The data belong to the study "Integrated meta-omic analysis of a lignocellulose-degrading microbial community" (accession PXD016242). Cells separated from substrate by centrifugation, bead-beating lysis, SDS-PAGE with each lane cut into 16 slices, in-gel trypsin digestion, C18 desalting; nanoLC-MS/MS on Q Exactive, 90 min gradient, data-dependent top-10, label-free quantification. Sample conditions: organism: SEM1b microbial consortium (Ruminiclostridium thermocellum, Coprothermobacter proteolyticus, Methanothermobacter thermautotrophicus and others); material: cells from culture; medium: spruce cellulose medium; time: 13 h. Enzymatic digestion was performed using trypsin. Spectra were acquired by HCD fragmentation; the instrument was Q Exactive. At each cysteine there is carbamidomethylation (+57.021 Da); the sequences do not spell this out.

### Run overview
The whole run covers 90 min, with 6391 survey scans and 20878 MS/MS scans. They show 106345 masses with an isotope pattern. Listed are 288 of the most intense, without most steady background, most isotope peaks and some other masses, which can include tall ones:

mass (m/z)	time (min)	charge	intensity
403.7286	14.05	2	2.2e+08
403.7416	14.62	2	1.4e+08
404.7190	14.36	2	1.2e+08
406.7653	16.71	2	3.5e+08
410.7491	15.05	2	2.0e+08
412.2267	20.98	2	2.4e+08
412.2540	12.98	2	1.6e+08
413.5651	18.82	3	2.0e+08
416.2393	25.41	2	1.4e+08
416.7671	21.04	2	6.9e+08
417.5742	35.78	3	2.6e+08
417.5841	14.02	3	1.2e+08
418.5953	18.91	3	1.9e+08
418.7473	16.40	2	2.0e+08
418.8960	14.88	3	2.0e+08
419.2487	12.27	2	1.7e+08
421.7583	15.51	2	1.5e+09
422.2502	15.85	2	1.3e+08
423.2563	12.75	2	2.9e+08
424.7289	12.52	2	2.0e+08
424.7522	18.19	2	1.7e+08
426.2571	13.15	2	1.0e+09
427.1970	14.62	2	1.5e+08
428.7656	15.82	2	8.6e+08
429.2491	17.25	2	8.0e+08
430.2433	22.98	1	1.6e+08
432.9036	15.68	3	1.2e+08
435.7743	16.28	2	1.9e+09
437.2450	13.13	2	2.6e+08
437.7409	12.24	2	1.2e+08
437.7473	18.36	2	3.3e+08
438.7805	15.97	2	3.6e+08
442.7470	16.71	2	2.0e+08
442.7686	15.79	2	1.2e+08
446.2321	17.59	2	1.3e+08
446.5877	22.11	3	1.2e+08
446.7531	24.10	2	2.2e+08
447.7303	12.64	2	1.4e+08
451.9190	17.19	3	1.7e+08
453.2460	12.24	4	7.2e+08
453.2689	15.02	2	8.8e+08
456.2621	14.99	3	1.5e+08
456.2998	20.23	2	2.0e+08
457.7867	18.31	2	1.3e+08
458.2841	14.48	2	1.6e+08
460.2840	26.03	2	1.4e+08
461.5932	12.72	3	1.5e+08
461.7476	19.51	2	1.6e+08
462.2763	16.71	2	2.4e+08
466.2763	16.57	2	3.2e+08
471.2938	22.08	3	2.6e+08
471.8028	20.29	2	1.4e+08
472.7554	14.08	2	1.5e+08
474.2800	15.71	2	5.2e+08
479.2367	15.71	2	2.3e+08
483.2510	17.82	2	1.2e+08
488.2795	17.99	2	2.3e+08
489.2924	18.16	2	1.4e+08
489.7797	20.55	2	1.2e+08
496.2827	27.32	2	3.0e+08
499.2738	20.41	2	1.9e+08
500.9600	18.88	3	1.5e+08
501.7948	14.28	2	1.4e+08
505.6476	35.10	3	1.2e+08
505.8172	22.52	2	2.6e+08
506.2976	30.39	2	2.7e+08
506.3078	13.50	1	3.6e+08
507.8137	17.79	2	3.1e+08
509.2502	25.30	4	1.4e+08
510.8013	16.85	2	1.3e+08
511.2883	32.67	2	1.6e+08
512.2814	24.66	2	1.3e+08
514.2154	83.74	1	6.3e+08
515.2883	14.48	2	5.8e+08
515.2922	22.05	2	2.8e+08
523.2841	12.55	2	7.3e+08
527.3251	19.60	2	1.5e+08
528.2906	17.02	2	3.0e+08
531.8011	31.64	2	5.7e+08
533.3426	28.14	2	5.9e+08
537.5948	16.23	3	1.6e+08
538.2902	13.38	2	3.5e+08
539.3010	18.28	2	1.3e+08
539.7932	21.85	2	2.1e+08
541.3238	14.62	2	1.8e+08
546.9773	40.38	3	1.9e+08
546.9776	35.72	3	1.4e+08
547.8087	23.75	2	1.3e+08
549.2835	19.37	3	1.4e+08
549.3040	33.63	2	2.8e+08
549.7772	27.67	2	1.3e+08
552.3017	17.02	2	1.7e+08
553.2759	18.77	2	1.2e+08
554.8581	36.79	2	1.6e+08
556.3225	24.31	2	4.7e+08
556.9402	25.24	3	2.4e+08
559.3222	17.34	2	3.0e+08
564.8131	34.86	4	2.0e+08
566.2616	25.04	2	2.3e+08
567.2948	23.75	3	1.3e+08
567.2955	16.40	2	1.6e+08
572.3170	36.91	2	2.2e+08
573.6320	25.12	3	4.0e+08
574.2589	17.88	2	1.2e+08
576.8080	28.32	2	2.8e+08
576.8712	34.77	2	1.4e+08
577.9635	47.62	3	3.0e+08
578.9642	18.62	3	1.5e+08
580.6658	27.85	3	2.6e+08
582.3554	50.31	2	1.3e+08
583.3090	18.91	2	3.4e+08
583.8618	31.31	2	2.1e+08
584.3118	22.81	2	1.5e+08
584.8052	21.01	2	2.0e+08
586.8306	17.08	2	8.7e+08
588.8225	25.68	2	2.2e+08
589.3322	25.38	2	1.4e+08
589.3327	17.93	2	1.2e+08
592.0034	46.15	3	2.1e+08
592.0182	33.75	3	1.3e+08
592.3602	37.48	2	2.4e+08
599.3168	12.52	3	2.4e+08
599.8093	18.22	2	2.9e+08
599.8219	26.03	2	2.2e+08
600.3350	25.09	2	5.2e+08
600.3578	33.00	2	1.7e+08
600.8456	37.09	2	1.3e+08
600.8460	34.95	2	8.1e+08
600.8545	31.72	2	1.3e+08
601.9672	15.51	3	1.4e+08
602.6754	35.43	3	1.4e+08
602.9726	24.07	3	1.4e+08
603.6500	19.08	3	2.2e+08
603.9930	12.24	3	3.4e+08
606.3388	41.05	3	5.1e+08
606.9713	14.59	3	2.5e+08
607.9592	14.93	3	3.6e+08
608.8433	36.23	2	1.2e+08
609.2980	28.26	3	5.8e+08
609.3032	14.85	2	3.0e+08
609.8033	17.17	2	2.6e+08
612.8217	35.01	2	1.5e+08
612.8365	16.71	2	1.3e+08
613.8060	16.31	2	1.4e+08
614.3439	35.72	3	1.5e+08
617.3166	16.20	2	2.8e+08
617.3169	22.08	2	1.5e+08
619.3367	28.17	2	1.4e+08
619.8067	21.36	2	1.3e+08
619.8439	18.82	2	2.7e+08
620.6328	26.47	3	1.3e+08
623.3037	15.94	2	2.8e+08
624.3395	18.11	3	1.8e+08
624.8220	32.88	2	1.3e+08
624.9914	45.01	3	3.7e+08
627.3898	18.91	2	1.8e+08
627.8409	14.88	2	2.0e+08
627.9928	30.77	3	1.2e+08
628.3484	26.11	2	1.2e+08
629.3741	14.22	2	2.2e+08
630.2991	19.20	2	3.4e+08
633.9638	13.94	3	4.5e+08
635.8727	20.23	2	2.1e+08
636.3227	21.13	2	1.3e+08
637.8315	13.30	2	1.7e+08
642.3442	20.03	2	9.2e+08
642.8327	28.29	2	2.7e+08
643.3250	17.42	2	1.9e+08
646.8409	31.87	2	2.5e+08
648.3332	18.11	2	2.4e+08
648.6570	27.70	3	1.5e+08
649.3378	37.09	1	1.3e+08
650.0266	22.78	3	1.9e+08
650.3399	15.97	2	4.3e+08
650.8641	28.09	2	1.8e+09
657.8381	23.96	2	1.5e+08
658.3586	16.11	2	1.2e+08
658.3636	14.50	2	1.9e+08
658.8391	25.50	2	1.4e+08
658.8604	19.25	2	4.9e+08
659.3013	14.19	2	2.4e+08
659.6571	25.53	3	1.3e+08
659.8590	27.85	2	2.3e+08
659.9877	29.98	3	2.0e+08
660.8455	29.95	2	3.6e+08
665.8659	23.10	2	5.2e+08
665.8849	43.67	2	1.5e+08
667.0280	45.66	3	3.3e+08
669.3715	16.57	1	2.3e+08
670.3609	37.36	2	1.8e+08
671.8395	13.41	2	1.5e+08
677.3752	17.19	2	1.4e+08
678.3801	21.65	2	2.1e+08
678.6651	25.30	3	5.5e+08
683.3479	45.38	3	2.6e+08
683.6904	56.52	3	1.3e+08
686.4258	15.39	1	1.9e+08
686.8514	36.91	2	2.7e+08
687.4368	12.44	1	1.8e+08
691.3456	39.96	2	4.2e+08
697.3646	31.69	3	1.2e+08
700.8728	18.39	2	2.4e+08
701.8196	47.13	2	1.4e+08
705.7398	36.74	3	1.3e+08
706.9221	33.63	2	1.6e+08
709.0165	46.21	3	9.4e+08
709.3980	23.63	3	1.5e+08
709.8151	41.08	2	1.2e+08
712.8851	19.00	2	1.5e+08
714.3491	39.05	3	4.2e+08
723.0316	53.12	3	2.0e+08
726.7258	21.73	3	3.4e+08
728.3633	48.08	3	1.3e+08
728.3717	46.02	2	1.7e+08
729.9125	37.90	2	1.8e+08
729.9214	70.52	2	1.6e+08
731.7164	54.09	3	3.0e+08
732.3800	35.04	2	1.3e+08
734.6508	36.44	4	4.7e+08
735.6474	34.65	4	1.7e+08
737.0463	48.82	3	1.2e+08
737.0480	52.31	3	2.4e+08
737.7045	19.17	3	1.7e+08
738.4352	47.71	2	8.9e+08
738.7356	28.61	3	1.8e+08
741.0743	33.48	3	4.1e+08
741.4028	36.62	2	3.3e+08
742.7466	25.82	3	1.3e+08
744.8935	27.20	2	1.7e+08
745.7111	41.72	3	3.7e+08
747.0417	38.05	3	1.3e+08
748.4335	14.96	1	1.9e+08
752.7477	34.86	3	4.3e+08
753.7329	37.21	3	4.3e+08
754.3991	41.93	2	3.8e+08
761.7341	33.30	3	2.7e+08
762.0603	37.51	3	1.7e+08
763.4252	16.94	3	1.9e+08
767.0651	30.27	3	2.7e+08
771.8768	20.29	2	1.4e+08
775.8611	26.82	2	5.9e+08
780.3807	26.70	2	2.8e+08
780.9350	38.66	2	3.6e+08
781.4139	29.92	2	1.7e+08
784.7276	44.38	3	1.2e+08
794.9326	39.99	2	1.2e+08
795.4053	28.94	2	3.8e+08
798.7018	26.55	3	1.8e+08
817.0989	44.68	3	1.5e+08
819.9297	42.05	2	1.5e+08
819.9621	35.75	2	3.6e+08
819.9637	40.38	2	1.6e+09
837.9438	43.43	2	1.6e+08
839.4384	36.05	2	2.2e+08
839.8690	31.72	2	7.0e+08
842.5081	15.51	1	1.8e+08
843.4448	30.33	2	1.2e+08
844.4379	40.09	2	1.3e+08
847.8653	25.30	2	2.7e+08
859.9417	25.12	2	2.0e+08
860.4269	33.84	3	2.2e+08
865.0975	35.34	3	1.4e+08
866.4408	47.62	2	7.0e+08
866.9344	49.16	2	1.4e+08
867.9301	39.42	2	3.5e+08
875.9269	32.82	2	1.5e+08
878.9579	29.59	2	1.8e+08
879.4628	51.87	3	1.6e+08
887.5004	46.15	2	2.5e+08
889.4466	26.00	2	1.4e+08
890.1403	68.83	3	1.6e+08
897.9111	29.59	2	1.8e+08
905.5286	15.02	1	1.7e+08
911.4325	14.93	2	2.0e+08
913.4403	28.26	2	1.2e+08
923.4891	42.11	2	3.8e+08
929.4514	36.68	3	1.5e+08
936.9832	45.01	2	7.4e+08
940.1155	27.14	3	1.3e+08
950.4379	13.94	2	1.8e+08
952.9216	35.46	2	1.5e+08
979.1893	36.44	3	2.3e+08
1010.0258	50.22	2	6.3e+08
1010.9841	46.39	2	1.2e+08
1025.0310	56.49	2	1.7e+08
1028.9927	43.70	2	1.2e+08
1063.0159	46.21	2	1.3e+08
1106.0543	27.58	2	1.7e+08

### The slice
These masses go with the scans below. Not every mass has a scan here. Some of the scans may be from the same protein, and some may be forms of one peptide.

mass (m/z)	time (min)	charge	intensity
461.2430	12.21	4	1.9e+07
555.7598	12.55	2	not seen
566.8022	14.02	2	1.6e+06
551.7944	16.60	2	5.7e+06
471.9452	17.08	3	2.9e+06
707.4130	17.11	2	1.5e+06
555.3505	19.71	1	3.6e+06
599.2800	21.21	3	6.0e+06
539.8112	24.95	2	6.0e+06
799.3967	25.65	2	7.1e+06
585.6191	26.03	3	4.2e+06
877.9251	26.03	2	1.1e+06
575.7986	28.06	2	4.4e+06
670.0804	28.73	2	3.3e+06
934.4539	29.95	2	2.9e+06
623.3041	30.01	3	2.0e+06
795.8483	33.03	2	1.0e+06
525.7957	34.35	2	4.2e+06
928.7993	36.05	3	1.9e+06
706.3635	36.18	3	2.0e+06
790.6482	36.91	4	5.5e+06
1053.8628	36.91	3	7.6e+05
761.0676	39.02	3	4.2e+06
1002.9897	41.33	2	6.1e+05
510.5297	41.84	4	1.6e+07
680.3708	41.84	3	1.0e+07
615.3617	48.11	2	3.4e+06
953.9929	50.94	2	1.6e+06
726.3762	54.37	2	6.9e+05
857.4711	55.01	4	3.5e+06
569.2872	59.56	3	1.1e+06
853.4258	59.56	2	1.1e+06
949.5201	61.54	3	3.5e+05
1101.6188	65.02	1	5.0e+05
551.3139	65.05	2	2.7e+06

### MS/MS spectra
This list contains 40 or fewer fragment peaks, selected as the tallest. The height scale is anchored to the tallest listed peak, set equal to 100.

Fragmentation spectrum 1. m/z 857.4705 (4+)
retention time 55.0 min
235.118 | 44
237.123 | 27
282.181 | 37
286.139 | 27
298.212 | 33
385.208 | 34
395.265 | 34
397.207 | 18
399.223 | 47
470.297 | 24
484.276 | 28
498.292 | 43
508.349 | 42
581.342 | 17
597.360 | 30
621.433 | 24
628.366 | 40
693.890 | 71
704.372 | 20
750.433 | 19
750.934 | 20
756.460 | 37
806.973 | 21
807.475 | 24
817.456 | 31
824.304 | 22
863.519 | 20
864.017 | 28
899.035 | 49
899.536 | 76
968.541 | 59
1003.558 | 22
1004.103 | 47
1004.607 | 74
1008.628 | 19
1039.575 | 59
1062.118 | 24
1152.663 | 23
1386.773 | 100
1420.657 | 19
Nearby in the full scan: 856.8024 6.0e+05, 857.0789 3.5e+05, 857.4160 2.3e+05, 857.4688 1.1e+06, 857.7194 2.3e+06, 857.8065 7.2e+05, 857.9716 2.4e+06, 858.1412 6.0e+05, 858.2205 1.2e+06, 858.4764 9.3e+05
ID: LGLDVVTYNDSQDPIALLLPHIAPDKPLGVDK
How sure: 0.90
Marked peaks:
PH internal 235.12
PIA internal 282.18
GLD internal 286.14
IAL internal 298.21
GLDV internal 385.21
PIAL internal 395.27
DPIA internal 397.21
b4 399.22
a5 470.30
b5 498.29
PIALL internal 508.35
b6 597.36
PIALLL internal 621.43
y6 628.37
y13++ 693.89
y14++ 750.43
y14++ iso1 750.93
y7 756.46
y15++ 806.97
y15++ iso1 807.48
y16++ 863.52
y16++ iso1 864.02
y17++ 899.04
y17++ iso1 899.54
y9 968.54
y19++ 1004.10
y19++ iso1 1004.61
y10 1039.58
y11 1152.66
y13 1386.77
b13 1420.66

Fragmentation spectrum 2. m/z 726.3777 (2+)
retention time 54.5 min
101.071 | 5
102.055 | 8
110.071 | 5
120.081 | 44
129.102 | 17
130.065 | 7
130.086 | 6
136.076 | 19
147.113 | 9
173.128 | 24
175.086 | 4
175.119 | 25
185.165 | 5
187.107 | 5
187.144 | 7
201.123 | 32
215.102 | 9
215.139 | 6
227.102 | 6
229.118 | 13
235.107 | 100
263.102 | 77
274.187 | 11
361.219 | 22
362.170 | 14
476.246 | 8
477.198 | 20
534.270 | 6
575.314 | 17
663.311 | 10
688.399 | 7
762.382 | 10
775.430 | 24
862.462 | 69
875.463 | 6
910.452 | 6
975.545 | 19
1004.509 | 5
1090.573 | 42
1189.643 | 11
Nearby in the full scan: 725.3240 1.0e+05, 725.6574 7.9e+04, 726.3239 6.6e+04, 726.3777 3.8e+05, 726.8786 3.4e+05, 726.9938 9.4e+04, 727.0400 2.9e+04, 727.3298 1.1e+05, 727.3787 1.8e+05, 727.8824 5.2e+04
ID: DFVDISSIVDSVR
How sure: 0.90
Marked peaks:
Imm-F 120.08
IS-CO internal 173.13
y1 175.12
SV internal 187.11
IS internal 201.12
VD internal 215.10
DI internal 229.12
a2 235.11
b2 263.10
y2 274.19
y3 361.22
b3 362.17
y4 476.25
b4 477.20
y5 575.31
y6 688.40
y7 775.43
y8 862.46
y9 975.55
y10 1090.57
y11 1189.64

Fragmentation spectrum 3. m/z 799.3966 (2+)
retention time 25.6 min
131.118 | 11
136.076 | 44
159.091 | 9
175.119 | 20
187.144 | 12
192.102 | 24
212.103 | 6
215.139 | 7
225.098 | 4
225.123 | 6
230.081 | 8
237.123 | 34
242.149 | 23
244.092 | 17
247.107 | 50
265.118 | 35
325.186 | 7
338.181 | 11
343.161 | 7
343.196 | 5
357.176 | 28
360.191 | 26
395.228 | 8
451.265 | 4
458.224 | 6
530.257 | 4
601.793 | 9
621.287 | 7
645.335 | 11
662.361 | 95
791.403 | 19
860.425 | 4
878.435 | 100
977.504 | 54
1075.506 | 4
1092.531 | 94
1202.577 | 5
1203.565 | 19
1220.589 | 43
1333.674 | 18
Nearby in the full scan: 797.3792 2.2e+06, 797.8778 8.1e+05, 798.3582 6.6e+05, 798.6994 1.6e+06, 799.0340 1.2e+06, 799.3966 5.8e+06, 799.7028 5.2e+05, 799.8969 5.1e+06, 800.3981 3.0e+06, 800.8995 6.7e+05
ID: YTLQDVSEPNLYR
How sure: 0.99
Marked peaks:
Imm-Y 136.08
y1 175.12
TL-CO internal 187.14
PN internal 212.10
TL internal 215.14
a2 237.12
LQ internal 242.15
QD internal 244.09
b2-H2O 247.11
b2 265.12
PNL internal 325.19
y2 338.18
QDV internal 343.16
TLQ internal 343.20
LQD internal 357.18
b3-H2O 360.19
y3 451.27
TLQD internal 458.22
y10-H2O++ 601.79
b5 621.29
y5-NH3 645.34
y5 662.36
y6 791.40
y7-H2O 860.43
y7 878.44
y8 977.50
y9-NH3 1075.51
y9 1092.53
y10-H2O 1202.58
y10-NH3 1203.57
y10 1220.59
y11 1333.67

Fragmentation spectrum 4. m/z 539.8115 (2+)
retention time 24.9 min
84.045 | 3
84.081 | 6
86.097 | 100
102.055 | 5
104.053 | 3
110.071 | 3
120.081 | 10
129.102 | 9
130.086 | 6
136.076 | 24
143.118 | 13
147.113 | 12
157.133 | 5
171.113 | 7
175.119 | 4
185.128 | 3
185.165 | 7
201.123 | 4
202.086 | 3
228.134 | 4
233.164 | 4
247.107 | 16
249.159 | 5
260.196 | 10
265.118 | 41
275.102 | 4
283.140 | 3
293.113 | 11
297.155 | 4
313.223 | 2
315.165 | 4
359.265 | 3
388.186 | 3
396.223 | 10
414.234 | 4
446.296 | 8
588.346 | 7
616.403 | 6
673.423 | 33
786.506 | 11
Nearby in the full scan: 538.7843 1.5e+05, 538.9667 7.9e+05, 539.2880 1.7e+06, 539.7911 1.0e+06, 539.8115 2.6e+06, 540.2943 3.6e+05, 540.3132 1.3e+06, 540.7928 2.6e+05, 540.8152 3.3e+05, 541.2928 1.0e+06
ID: EYLGGISVIK
How sure: 0.99
Marked peaks:
Imm-E-H2O 84.05
Imm-K-NH3 84.08
Imm-L/I 86.10
a1 102.06
y1-H2O 129.10
y1-NH3 130.09
Imm-Y 136.08
LG-CO internal 143.12
y1 147.11
LG internal 171.11
IS internal 201.12
LGG internal 228.13
y2 260.20
a2 265.12
b2-H2O 275.10
b2 293.11
GGIS internal 315.17
y3 359.27
b3-H2O 388.19
y4 446.30
y6 616.40
y7 673.42
y8 786.51

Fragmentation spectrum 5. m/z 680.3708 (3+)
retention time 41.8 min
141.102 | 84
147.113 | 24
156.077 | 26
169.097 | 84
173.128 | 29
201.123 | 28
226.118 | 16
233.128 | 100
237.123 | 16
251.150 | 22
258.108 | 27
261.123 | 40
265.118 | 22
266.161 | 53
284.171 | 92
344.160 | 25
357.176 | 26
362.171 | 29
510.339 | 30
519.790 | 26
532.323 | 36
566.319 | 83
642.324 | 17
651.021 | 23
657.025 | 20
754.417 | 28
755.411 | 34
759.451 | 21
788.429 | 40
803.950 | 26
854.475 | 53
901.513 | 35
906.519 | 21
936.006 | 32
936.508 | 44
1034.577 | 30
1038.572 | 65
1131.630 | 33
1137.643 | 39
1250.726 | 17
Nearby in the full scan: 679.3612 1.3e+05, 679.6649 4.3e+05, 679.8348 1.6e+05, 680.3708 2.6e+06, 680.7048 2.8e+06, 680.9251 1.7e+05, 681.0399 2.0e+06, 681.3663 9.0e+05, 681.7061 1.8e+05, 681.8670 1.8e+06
ID: APYTVEQIVHLYDLLHK
How sure: 0.99
Marked peaks:
a2 141.10
y1 147.11
b2 169.10
TV-CO internal 173.13
TV internal 201.12
PY-CO internal 233.13
YT-CO internal 237.12
HL internal 251.15
EQ internal 258.11
PY internal 261.12
YT internal 265.12
y2-H2O 266.16
y2 284.17
PYT-H2O internal 344.16
VEQ internal 357.18
PYT internal 362.17
y4 510.34
y8++ 519.79
y12++ 754.42
y6 788.43
y13++ 803.95
y14++ 854.48
y7 901.51
y15++ 936.01
y15++ iso1 936.51
y8 1038.57
y9 1137.64
y10 1250.73

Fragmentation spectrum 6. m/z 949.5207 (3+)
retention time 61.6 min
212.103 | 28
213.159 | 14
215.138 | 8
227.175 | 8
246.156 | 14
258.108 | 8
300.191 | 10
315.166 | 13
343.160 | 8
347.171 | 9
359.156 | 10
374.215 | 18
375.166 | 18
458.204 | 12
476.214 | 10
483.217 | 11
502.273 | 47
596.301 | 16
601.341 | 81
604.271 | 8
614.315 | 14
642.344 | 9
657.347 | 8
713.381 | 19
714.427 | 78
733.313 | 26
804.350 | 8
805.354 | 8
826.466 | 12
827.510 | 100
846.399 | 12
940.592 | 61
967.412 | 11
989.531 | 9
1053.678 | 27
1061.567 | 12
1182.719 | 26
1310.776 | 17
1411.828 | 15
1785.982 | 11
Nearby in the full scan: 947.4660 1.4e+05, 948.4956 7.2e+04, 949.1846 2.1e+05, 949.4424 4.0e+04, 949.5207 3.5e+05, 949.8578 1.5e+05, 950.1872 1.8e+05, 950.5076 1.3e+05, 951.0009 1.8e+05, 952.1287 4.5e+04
ID: no reliable match

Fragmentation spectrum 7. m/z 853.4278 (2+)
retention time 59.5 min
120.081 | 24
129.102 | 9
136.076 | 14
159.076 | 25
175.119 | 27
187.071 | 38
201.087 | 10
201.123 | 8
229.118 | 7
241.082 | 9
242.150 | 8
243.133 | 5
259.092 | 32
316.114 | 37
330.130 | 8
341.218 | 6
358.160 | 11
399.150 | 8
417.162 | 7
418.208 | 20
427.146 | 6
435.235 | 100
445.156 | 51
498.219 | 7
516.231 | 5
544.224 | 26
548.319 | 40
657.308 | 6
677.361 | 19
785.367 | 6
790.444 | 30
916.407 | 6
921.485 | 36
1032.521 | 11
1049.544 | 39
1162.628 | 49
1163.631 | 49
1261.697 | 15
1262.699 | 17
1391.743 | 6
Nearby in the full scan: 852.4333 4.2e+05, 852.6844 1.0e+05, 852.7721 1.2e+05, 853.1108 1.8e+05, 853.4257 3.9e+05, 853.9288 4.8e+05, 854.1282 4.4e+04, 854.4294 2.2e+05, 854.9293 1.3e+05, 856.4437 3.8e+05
ID: DAEEVLQMLEIPYR
How sure: 0.99
Marked peaks:
Imm-Y 136.08
a2 159.08
y1 175.12
b2 187.07
AE internal 201.09
EV-CO internal 201.12
EV internal 229.12
EE-H2O internal 241.08
LQ internal 242.15
LE internal 243.13
EE internal 259.09
b3 316.11
AEE internal 330.13
VLQ internal 341.22
EEV internal 358.16
a4 417.16
y3-NH3 418.21
b4-H2O 427.15
y3 435.24
b4 445.16
a5 516.23
b5 544.22
y4 548.32
b6 657.31
y5 677.36
b7 785.37
y6 790.44
b8 916.41
y7 921.49
y8-NH3 1032.52
y8 1049.54
y9 1162.63
y9 iso1 1163.63
y10 1261.70
y10 iso1 1262.70

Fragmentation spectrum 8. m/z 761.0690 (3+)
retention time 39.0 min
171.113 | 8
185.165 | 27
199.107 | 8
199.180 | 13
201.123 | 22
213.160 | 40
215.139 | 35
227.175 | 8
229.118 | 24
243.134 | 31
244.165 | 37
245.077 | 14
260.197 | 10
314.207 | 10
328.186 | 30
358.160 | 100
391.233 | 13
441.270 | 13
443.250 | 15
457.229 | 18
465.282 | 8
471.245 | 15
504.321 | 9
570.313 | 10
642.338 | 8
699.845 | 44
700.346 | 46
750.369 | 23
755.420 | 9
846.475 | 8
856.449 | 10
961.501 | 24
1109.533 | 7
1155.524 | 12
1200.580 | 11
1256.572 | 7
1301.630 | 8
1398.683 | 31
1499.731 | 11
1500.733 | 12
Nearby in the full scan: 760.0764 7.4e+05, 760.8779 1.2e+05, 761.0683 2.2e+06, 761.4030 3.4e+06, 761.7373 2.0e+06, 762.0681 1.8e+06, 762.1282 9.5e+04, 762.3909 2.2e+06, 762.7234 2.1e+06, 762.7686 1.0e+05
ID: IEDLVLVTPTGCEVLNHFPK
How sure: 0.99
Marked peaks:
TP-CO internal 171.11
LV-CO internal 185.17
TP internal 199.11
VT internal 201.12
LV internal 213.16
a2 215.14
DL internal 229.12
b2 243.13
y2 244.17
ED internal 245.08
LVT internal 314.21
DLV internal 328.19
b3 358.16
y3 391.23
DLVL internal 441.27
a4 443.25
EDLV internal 457.23
b4 471.25
b5 570.31
y5 642.34
y12++ 699.85
y12++ iso1 700.35
y13++ 750.37
y6 755.42
y15++ 856.45
y10 1200.58
y11 1301.63
y12 1398.68
y13 1499.73
y13 iso1 1500.73

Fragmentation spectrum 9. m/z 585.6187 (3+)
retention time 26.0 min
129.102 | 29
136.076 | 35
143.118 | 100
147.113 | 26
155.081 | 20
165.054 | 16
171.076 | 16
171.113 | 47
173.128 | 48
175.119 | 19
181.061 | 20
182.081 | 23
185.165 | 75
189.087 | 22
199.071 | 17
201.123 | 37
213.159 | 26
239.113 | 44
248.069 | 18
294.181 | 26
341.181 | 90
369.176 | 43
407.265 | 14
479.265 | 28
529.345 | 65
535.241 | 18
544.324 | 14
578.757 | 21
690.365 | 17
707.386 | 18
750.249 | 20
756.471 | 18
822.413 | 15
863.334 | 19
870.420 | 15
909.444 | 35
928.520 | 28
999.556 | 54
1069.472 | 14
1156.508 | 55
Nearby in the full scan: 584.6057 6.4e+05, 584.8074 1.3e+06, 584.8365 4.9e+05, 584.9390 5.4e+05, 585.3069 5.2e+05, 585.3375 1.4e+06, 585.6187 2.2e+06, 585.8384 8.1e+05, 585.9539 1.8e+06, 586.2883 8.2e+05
ID: ESGILVSCSDYHIFK
How sure: 0.99
Marked peaks:
y1-H2O 129.10
Imm-Y 136.08
y1 147.11
a2 189.09
b2-H2O 199.07
y2 294.18
b4-H2O 369.18
y3 407.27
y8++ 535.24
y4 544.32
y9++ 578.76
y5-NH3 690.37
y5 707.39
y6 822.41
y7 909.44
y8 1069.47
y9 1156.51

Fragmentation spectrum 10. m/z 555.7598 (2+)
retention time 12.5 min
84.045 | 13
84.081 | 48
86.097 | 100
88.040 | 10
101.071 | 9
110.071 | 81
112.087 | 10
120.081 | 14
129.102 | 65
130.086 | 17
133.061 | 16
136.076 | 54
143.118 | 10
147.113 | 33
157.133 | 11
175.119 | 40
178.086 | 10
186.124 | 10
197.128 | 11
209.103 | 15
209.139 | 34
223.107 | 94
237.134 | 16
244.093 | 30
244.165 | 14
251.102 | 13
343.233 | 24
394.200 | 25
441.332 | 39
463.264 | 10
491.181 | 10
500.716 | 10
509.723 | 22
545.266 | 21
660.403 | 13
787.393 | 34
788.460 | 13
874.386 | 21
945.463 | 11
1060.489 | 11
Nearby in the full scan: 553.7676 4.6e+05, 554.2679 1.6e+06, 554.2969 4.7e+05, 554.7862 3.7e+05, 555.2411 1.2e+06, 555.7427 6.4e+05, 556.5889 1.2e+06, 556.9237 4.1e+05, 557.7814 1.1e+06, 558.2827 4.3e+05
ID: HVAYSACFR
How sure: 0.85
Not ruled out: something else, 0.15
Marked peaks:
Imm-H 110.07
Imm-R-NH3 112.09
Imm-F 120.08
Imm-Y 136.08
y1 175.12
a2 209.14
b2 237.13
y7 874.39

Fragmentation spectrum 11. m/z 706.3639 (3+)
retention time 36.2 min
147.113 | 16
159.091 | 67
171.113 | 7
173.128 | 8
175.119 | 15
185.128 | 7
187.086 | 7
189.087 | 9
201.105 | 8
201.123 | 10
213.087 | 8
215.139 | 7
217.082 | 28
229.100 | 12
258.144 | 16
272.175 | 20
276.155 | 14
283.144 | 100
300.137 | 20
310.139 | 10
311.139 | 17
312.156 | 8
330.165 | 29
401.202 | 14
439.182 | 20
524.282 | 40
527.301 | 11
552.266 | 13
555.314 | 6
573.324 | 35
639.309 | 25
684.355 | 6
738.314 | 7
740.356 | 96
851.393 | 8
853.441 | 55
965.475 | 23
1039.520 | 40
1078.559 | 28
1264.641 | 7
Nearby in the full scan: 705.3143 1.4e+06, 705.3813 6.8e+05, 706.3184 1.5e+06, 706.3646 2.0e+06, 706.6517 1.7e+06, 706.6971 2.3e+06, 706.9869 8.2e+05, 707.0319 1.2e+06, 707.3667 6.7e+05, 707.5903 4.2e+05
ID: KVPMAPPDEIWITDTTFR
How sure: 0.90
Marked peaks:
Imm-W 159.09
y1 175.12
TD-CO internal 189.09
PM-CO internal 201.11
PD internal 213.09
IT internal 215.14
TD internal 217.08
PM internal 229.10
PMA internal 300.14
PPD internal 310.14
ITD-H2O internal 312.16
ITD internal 330.17
PPDE internal 439.18
y4 524.28
b5 527.30
PPDEI internal 552.27
y5 639.31
y6 740.36
y7 853.44
b9 965.48
y8 1039.52
b10 1078.56
b11 1264.64

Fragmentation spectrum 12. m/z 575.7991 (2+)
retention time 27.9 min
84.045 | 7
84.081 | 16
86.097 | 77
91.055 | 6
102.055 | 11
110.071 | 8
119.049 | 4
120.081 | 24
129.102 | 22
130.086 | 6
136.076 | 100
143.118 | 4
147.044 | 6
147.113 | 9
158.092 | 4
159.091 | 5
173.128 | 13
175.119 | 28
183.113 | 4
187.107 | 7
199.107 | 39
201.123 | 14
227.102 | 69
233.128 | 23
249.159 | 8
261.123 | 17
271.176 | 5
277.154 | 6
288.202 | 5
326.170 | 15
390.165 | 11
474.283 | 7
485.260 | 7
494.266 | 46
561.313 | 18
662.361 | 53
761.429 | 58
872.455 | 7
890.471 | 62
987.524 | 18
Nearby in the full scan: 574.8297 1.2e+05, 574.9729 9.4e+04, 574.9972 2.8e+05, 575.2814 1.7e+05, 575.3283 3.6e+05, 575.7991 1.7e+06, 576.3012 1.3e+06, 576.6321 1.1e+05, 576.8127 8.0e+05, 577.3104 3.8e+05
ID: YPEVTSWIR
How sure: 0.99
Marked peaks:
Imm-E-H2O 84.05
Imm-L/I 86.10
Imm-E 102.06
Imm-Y 136.08
y1-NH3 158.09
Imm-W 159.09
VT-CO internal 173.13
y1 175.12
VT-H2O internal 183.11
PE-CO internal 199.11
VT internal 201.12
PE internal 227.10
a2 233.13
b2 261.12
y2-NH3 271.18
y2 288.20
PEV internal 326.17
b3 390.17
y3 474.28
y8-H2O++ 485.26
y8++ 494.27
y4 561.31
y5 662.36
y6 761.43
y7-H2O 872.46
y7 890.47
y8 987.52

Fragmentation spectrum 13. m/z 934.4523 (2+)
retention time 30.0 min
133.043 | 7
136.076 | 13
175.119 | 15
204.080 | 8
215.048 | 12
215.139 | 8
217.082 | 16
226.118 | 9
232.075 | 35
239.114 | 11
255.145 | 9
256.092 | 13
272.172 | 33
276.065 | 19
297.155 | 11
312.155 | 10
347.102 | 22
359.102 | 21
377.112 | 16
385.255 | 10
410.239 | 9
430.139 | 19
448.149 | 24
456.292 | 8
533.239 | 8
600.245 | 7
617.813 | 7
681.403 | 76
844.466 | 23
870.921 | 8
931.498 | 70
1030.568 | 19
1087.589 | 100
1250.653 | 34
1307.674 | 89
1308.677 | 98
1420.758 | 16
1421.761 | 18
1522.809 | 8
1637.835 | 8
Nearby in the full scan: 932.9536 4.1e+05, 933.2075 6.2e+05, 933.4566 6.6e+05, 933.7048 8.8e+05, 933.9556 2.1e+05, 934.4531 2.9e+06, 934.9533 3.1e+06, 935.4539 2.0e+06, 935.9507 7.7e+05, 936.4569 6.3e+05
ID: ACDTLGYGVSYPGAALPR
How sure: 0.99
Marked peaks:
Imm-C(cam) 133.04
Imm-Y 136.08
y1 175.12
a2 204.08
TL internal 215.14
DT internal 217.08
PGA internal 226.12
b2 232.08
y2-NH3 255.15
y2 272.17
CD internal 276.07
PGAA internal 297.16
b3 347.10
CDT-H2O internal 359.10
CDT internal 377.11
y3 385.26
PGAAL internal 410.24
b4-H2O 430.14
b4 448.15
y4 456.29
b6-H2O 600.25
y7 681.40
y8 844.47
y9 931.50
y10 1030.57
y11 1087.59
y12 1250.65
y13 1307.67
y13 iso1 1308.68
y14 1420.76
y14 iso1 1421.76

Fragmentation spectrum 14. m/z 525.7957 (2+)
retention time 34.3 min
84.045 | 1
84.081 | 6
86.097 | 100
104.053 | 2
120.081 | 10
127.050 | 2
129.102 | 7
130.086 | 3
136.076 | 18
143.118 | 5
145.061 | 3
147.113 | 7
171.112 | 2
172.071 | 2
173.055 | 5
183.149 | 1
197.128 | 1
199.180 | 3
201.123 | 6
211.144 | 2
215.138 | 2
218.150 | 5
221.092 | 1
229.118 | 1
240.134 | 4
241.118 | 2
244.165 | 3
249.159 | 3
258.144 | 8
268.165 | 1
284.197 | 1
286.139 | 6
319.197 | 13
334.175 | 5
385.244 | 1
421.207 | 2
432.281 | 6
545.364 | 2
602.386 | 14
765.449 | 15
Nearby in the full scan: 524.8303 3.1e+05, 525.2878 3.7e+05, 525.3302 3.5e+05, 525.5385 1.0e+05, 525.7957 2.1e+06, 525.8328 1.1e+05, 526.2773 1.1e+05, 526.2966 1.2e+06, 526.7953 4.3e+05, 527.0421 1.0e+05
ID: unassigned

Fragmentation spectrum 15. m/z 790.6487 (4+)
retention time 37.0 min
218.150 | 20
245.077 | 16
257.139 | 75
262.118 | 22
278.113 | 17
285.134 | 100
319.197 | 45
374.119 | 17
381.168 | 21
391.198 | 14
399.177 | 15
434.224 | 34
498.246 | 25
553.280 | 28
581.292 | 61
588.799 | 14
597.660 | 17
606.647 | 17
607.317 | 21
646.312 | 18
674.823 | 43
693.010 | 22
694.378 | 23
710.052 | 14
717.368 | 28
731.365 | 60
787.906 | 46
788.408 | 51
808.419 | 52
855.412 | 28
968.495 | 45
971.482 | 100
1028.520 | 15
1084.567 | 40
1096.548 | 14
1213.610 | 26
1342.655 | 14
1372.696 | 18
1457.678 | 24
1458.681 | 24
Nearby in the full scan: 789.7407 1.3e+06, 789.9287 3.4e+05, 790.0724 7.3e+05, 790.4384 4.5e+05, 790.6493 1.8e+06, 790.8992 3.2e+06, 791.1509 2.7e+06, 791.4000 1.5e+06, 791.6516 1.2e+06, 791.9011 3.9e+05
ID: HFNVTQAGIHADGLLKDEEIYNIFDTAK
How sure: 0.99
Marked peaks:
y2 218.15
DE internal 245.08
a2 257.14
FN internal 262.12
YN internal 278.11
b2 285.13
y3 319.20
DEE internal 374.12
b3-H2O 381.17
IYN internal 391.20
b3 399.18
y4 434.22
b4 498.25
b10++ 553.28
y5 581.29
b11++ 588.80
b17+++ 606.65
b12++ 646.31
b13++ 674.82
y6 694.38
b14++ 731.37
b15++ 787.91
b15++ iso1 788.41
y7 808.42
b8 855.41
b9 968.50
y8 971.48
y9 1084.57
y19++ 1096.55
y10 1213.61
y11 1342.66
y25-NH3++ 1372.70
y12 1457.68
y12 iso1 1458.68

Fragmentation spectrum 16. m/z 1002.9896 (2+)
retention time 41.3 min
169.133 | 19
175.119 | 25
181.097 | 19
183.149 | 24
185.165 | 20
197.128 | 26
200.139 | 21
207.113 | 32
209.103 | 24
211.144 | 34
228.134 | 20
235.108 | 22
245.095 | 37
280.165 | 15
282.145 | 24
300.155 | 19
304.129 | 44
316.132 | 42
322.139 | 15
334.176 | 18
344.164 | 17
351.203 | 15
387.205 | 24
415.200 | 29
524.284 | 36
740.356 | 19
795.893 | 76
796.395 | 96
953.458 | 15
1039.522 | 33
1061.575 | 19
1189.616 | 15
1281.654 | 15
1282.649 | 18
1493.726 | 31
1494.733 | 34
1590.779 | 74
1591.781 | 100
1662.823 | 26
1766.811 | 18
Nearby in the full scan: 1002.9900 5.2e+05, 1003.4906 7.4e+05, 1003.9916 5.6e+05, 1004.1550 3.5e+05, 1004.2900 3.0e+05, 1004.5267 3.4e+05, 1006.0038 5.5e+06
Compared with scan 11, this peptide measures about 112.11 Da lighter. Shared peaks include scan 11's y1, y4, y6 and y8. Shifted by that mass: scan 11's b5 to 415.20 (b4 here).
ID: VPM[+15.9949]APPDEIWITDTTFR
How sure: 0.99
Marked peaks:
a2 169.13
y1 175.12
b2 197.13
b3-CH4SO 280.17
PM[+15.9949]A internal 316.13
b3 344.16
b4-CH4SO 351.20
a4 387.21
b4 415.20
y4 524.28
y6 740.36
y13++ 795.89
y13++ iso1 796.40
y16++ 953.46
y8 1039.52
y10 1281.65
y10 iso1 1282.65
y12 1493.73
y12 iso1 1494.73
y13 1590.78
y13 iso1 1591.78

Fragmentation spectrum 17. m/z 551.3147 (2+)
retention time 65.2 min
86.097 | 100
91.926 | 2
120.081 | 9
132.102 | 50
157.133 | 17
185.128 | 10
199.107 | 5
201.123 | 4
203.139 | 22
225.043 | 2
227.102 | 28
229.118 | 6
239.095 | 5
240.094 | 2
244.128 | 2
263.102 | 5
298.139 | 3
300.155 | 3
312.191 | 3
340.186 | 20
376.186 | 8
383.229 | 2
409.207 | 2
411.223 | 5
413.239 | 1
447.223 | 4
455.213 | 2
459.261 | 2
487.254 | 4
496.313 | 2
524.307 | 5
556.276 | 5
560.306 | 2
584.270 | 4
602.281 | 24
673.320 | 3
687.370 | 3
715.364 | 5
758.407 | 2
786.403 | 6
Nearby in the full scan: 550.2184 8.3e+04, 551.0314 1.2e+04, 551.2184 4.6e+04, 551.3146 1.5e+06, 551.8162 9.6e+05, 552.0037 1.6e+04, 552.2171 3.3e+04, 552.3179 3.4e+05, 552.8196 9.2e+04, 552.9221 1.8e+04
ID: LAPEIFDLAL
How sure: 0.99
Marked peaks:
Imm-L/I 86.10
Imm-F 120.08
y1 132.10
a2 157.13
b2 185.13
PE-CO internal 199.11
DL-CO internal 201.12
y2 203.14
PE internal 227.10
DL internal 229.12
FD internal 263.10
APE internal 298.14
DLA internal 300.16
PEI internal 340.19
IFD internal 376.19
a4 383.23
b4 411.22
y4-H2O 413.24
FDLA internal 447.22
PEIF internal 487.25
a5 496.31
b5 524.31
y5-H2O 560.31
PEIFD internal 602.28
PEIFDL internal 715.36
a7 758.41
b7 786.40

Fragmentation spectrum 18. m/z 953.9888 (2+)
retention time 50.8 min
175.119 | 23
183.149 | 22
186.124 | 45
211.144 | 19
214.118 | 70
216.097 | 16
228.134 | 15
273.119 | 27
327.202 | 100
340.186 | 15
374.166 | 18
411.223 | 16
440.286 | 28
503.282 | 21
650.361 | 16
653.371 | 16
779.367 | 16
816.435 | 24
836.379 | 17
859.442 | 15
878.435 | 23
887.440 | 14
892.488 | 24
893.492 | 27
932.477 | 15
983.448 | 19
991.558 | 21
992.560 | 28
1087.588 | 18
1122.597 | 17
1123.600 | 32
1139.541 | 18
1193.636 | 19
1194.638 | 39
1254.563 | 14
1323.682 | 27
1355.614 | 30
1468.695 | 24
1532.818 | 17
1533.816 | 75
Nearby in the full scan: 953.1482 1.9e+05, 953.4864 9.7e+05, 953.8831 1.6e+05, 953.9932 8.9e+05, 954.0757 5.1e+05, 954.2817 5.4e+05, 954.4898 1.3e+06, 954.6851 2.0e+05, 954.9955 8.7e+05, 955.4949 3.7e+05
ID: TGNTPLEAMVIEYAQLR as its M+1 isotope
How sure: 0.99
Marked peaks:
y1 175.12
b3 273.12
b4 374.17
y5 650.36
y7 892.49
y7 iso1 893.49
y8 991.56
y8 iso1 992.56
y9 1122.60
y9 iso1 1123.60
y10 1193.64
y10 iso1 1194.64
y13 1532.82
y13 iso1 1533.82

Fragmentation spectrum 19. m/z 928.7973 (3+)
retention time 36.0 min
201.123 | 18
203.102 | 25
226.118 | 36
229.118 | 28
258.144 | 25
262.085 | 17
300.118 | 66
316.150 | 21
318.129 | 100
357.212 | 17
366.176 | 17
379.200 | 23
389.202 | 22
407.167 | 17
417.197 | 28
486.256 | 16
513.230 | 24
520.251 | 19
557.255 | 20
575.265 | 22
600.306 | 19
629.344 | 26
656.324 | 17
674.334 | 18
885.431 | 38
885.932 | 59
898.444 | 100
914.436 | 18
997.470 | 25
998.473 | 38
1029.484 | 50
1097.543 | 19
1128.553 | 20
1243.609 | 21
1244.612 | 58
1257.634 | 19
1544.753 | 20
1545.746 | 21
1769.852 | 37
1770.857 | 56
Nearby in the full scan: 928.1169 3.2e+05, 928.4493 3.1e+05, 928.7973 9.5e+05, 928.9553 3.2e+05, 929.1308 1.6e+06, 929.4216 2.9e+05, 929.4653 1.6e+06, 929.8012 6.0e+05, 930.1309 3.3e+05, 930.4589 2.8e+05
ID: no confident match
Several fragments fit a peptide of similar m/z: TTDVTGVVELPQGTEMVMPGDHITMK/3 at m/z 929.45, with b2 203.10, b3 318.13, y3 379.20, b4 417.20, b6 575.27, y5 629.34, b7 674.33, y8 898.44, y9 1029.48, y10 1128.55

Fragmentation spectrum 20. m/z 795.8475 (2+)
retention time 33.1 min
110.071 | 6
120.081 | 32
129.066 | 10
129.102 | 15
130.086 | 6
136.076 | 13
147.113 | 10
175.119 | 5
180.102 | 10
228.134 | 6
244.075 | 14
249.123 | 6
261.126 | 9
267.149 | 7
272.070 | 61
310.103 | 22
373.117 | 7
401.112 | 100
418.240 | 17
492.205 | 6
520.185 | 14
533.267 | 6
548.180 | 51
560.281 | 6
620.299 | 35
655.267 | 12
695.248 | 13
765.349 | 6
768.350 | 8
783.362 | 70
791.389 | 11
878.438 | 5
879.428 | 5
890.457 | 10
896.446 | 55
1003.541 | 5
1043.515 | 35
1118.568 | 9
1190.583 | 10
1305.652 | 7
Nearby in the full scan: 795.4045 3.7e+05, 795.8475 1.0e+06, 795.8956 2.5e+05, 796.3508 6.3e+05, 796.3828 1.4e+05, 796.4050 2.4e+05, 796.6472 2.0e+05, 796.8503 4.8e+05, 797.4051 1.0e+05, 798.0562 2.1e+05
ID: [-17.0265]-QCEFFLYSDRDK
How sure: 0.99
Marked peaks:
Imm-F 120.08
y1-H2O 129.10
y1-NH3 130.09
Imm-Y 136.08
y1 147.11
a2 244.08
b2 272.07
a3 373.12
b3 401.11
y3 418.24
a4 520.19
y4 533.27
b4 548.18
y5 620.30
b5 695.25
y6-H2O 765.35
y6 783.36
y7-H2O 878.44
y7-NH3 879.43
y7 896.45
y8 1043.52
y9 1190.58

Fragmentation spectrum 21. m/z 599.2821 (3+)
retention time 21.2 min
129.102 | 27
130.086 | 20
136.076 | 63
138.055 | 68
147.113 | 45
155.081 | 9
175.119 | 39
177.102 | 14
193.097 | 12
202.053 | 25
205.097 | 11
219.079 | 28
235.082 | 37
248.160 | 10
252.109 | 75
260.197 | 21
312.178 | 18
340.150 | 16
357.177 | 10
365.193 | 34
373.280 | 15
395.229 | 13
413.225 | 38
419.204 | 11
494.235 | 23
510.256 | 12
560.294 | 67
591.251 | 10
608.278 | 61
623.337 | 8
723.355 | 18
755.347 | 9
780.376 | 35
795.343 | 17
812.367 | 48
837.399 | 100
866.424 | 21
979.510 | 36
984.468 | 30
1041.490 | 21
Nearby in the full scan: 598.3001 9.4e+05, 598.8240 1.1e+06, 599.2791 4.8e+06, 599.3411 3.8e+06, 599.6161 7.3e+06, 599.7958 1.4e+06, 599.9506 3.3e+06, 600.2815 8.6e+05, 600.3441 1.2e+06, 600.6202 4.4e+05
ID: NHIENFGFGGYFTHR
How sure: 0.99
Marked peaks:
Imm-Y 136.08
y1 175.12
FG-CO internal 177.10
FG internal 205.10
b2-NH3 235.08
b2 252.11
y2 312.18
IEN internal 357.18
b3 365.19
y3 413.23
y7++ 419.20
b4 494.24
y4 560.29
b5-NH3 591.25
b5 608.28
y5 723.36
b6 755.35
y6 780.38
b7-NH3 795.34
b7 812.37
y7 837.40
y8 984.47
y9 1041.49

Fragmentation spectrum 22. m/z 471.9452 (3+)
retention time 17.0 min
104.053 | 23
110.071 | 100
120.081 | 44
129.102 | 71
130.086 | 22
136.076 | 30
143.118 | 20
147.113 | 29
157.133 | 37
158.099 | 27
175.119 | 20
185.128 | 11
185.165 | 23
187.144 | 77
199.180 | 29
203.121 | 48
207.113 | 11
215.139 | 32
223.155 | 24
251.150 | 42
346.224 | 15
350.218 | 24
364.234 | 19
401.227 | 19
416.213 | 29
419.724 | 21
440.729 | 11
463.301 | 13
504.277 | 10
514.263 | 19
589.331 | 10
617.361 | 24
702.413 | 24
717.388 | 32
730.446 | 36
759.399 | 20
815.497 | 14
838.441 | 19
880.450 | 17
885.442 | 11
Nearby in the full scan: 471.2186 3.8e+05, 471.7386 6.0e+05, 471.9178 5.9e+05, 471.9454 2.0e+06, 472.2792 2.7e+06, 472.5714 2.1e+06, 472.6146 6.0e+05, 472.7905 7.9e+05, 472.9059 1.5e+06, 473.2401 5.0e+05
ID: VLHLIPNLHTEK
How sure: 0.90
Marked peaks:
Imm-H 110.07
y1-H2O 129.10
y1-NH3 130.09
y1 147.11
a2 185.17
b3 350.22
LHL internal 364.23
y10+++ 401.23
y7++ 419.72
b4 463.30
y4 514.26
y7 838.44

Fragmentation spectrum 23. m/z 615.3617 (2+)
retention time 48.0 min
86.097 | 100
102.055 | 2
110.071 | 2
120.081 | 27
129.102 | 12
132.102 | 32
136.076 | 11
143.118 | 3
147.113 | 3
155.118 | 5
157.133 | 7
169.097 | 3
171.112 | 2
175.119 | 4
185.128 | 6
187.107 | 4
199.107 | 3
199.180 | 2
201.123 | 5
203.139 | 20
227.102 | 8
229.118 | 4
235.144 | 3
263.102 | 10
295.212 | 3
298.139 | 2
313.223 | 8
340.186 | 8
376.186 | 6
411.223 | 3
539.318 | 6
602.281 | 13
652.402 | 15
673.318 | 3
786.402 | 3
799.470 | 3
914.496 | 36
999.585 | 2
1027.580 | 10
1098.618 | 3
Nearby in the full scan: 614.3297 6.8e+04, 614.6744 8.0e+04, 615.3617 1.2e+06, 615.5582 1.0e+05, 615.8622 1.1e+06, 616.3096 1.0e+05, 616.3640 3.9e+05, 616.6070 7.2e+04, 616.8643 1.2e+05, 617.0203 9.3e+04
Relative to scan 17, the neutral mass is about 128.09 Da heavier. The peaks in common include that scan's y1 and y2. Shifted by that mass: scan 17's b2 to 313.22 (b3 here), b4 to 539.32 (b5 here), b5 to 652.40 (b6 here), b7 to 914.50 (b8 here).
ID: KLAPEIFDLAL
How sure: 0.99
Marked peaks:
Imm-L/I 86.10
Imm-E 102.06
Imm-F 120.08
y1 132.10
AP internal 169.10
y2-H2O 185.13
PE-CO internal 199.11
DL-CO internal 201.12
y2 203.14
PE internal 227.10
DL internal 229.12
FD internal 263.10
b3-H2O 295.21
APE internal 298.14
b3 313.22
PEI internal 340.19
IFD internal 376.19
LAPE internal 411.22
b5 539.32
PEIFD internal 602.28
b6 652.40
b7 799.47
b8 914.50
a9 999.59
b9 1027.58
b10 1098.62

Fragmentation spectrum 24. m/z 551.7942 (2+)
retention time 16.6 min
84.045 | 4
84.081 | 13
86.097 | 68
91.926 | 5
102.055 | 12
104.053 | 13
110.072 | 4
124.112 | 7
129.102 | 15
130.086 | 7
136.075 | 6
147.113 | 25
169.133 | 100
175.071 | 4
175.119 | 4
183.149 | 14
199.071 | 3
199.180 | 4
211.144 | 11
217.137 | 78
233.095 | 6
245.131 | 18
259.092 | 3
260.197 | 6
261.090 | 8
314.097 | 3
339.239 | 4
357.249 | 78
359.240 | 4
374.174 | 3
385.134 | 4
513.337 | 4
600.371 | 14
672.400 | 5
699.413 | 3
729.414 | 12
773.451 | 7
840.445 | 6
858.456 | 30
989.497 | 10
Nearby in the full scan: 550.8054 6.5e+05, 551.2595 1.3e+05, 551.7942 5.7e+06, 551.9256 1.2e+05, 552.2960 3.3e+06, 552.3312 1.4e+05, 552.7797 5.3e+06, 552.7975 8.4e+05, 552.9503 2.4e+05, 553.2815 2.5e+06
ID: LMEESGVPIK
How sure: 0.99
Marked peaks:
Imm-E-H2O 84.05
Imm-K-NH3 84.08
Imm-L/I 86.10
Imm-E 102.06
Imm-M 104.05
y1-H2O 129.10
y1-NH3 130.09
y1 147.11
PI-CO internal 183.15
PI internal 211.14
a2 217.14
ME-CO internal 233.10
b2 245.13
EE internal 259.09
y2 260.20
ME internal 261.09
y3-H2O 339.24
y3 357.25
b3 374.17
y5 513.34
y6 600.37
y7 729.41
y8-H2O 840.45
y8 858.46
y9 989.50

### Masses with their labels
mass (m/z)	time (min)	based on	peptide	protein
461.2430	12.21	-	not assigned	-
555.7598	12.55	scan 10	HVAYSACFR	serS
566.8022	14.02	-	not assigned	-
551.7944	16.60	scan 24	LMEESGVPIK	Pyruvate carboxyltransferase (A3DK73)
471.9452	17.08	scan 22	VLHLIPNLHTEK	pepQ
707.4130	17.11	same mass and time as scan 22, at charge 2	VLHLIPNLHTEK	pepQ
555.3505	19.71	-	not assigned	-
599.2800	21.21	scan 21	NHIENFGFGGYFTHR	pepQ
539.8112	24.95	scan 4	EYLGGISVIK	serS
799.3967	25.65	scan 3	YTLQDVSEPNLYR	Pyruvate carboxyltransferase (A3DK73)
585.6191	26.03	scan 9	ESGILVSCSDYHIFK	Pyruvate carboxyltransferase (A3DK73)
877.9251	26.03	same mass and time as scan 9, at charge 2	ESGILVSCSDYHIFK	Pyruvate carboxyltransferase (A3DK73)
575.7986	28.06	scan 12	YPEVTSWIR	Pyruvate carboxyltransferase (A3DK73)
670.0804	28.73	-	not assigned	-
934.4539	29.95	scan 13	ACDTLGYGVSYPGAALPR	Pyruvate carboxyltransferase (A3DK73)
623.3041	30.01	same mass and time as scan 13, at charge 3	ACDTLGYGVSYPGAALPR	Pyruvate carboxyltransferase (A3DK73)
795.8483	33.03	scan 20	[-17.0265]-QCEFFLYSDRDK	Pyruvate carboxyltransferase (A3DK73)
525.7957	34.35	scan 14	not assigned	-
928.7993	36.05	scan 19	not assigned	-
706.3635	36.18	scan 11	KVPMAPPDEIWITDTTFR	Pyruvate carboxyltransferase (A3DK73)
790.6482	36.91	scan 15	HFNVTQAGIHADGLLKDEEIYNIFDTAK	Pyruvate carboxyltransferase (A3DK73)
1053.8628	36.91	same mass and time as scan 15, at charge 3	HFNVTQAGIHADGLLKDEEIYNIFDTAK	Pyruvate carboxyltransferase (A3DK73)
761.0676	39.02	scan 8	IEDLVLVTPTGCEVLNHFPK	pepQ
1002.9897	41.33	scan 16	VPM[+15.9949]APPDEIWITDTTFR	Pyruvate carboxyltransferase (A3DK73)
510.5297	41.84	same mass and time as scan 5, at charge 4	APYTVEQIVHLYDLLHK	Pyruvate carboxyltransferase (A3DK73)
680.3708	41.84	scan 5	APYTVEQIVHLYDLLHK	Pyruvate carboxyltransferase (A3DK73)
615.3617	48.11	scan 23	KLAPEIFDLAL	Pyruvate carboxyltransferase (A3DK73)
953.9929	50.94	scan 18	TGNTPLEAMVIEYAQLR as its M+1 isotope	Pyruvate carboxyltransferase (A3DK73)
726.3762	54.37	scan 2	DFVDISSIVDSVR	pepQ
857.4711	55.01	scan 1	LGLDVVTYNDSQDPIALLLPHIAPDKPLGVDK	pepQ
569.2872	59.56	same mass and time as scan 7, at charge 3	DAEEVLQMLEIPYR	serS
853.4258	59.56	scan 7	DAEEVLQMLEIPYR	serS
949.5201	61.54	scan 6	not assigned	-
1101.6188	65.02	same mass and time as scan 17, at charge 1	LAPEIFDLAL	Pyruvate carboxyltransferase (A3DK73)
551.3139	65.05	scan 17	LAPEIFDLAL	Pyruvate carboxyltransferase (A3DK73)

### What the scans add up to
- Scans 1, 2, 8, 21 and 22: 5 peptides of Proline dipeptidase (pepQ, B5Y692, Coprothermobacter proteolyticus). These scans cover residues 68-99, 119-131, 156-167, 277-291 and 336-355 of its 361 residues.
- Scans 3, 5, 9, 11, 12, 13, 15, 16, 17, 18, 20, 23 and 24: 13 peptides of Pyruvate carboxyltransferase (Cthe_3157, A3DK73, Acetivibrio thermocellus). These scans cover residues 18-30, 47-64, 71-87, 97-108, 121-129, 145-159, 212-221, 224-241, 298-314, 350-377 and 449-459 of its 459 residues.
- Scans 4, 7 and 10: 3 peptides of Serine--tRNA ligase (serS, A3DI04, Acetivibrio thermocellus). These scans cover residues 253-261, 304-317 and 414-423 of its 423 residues.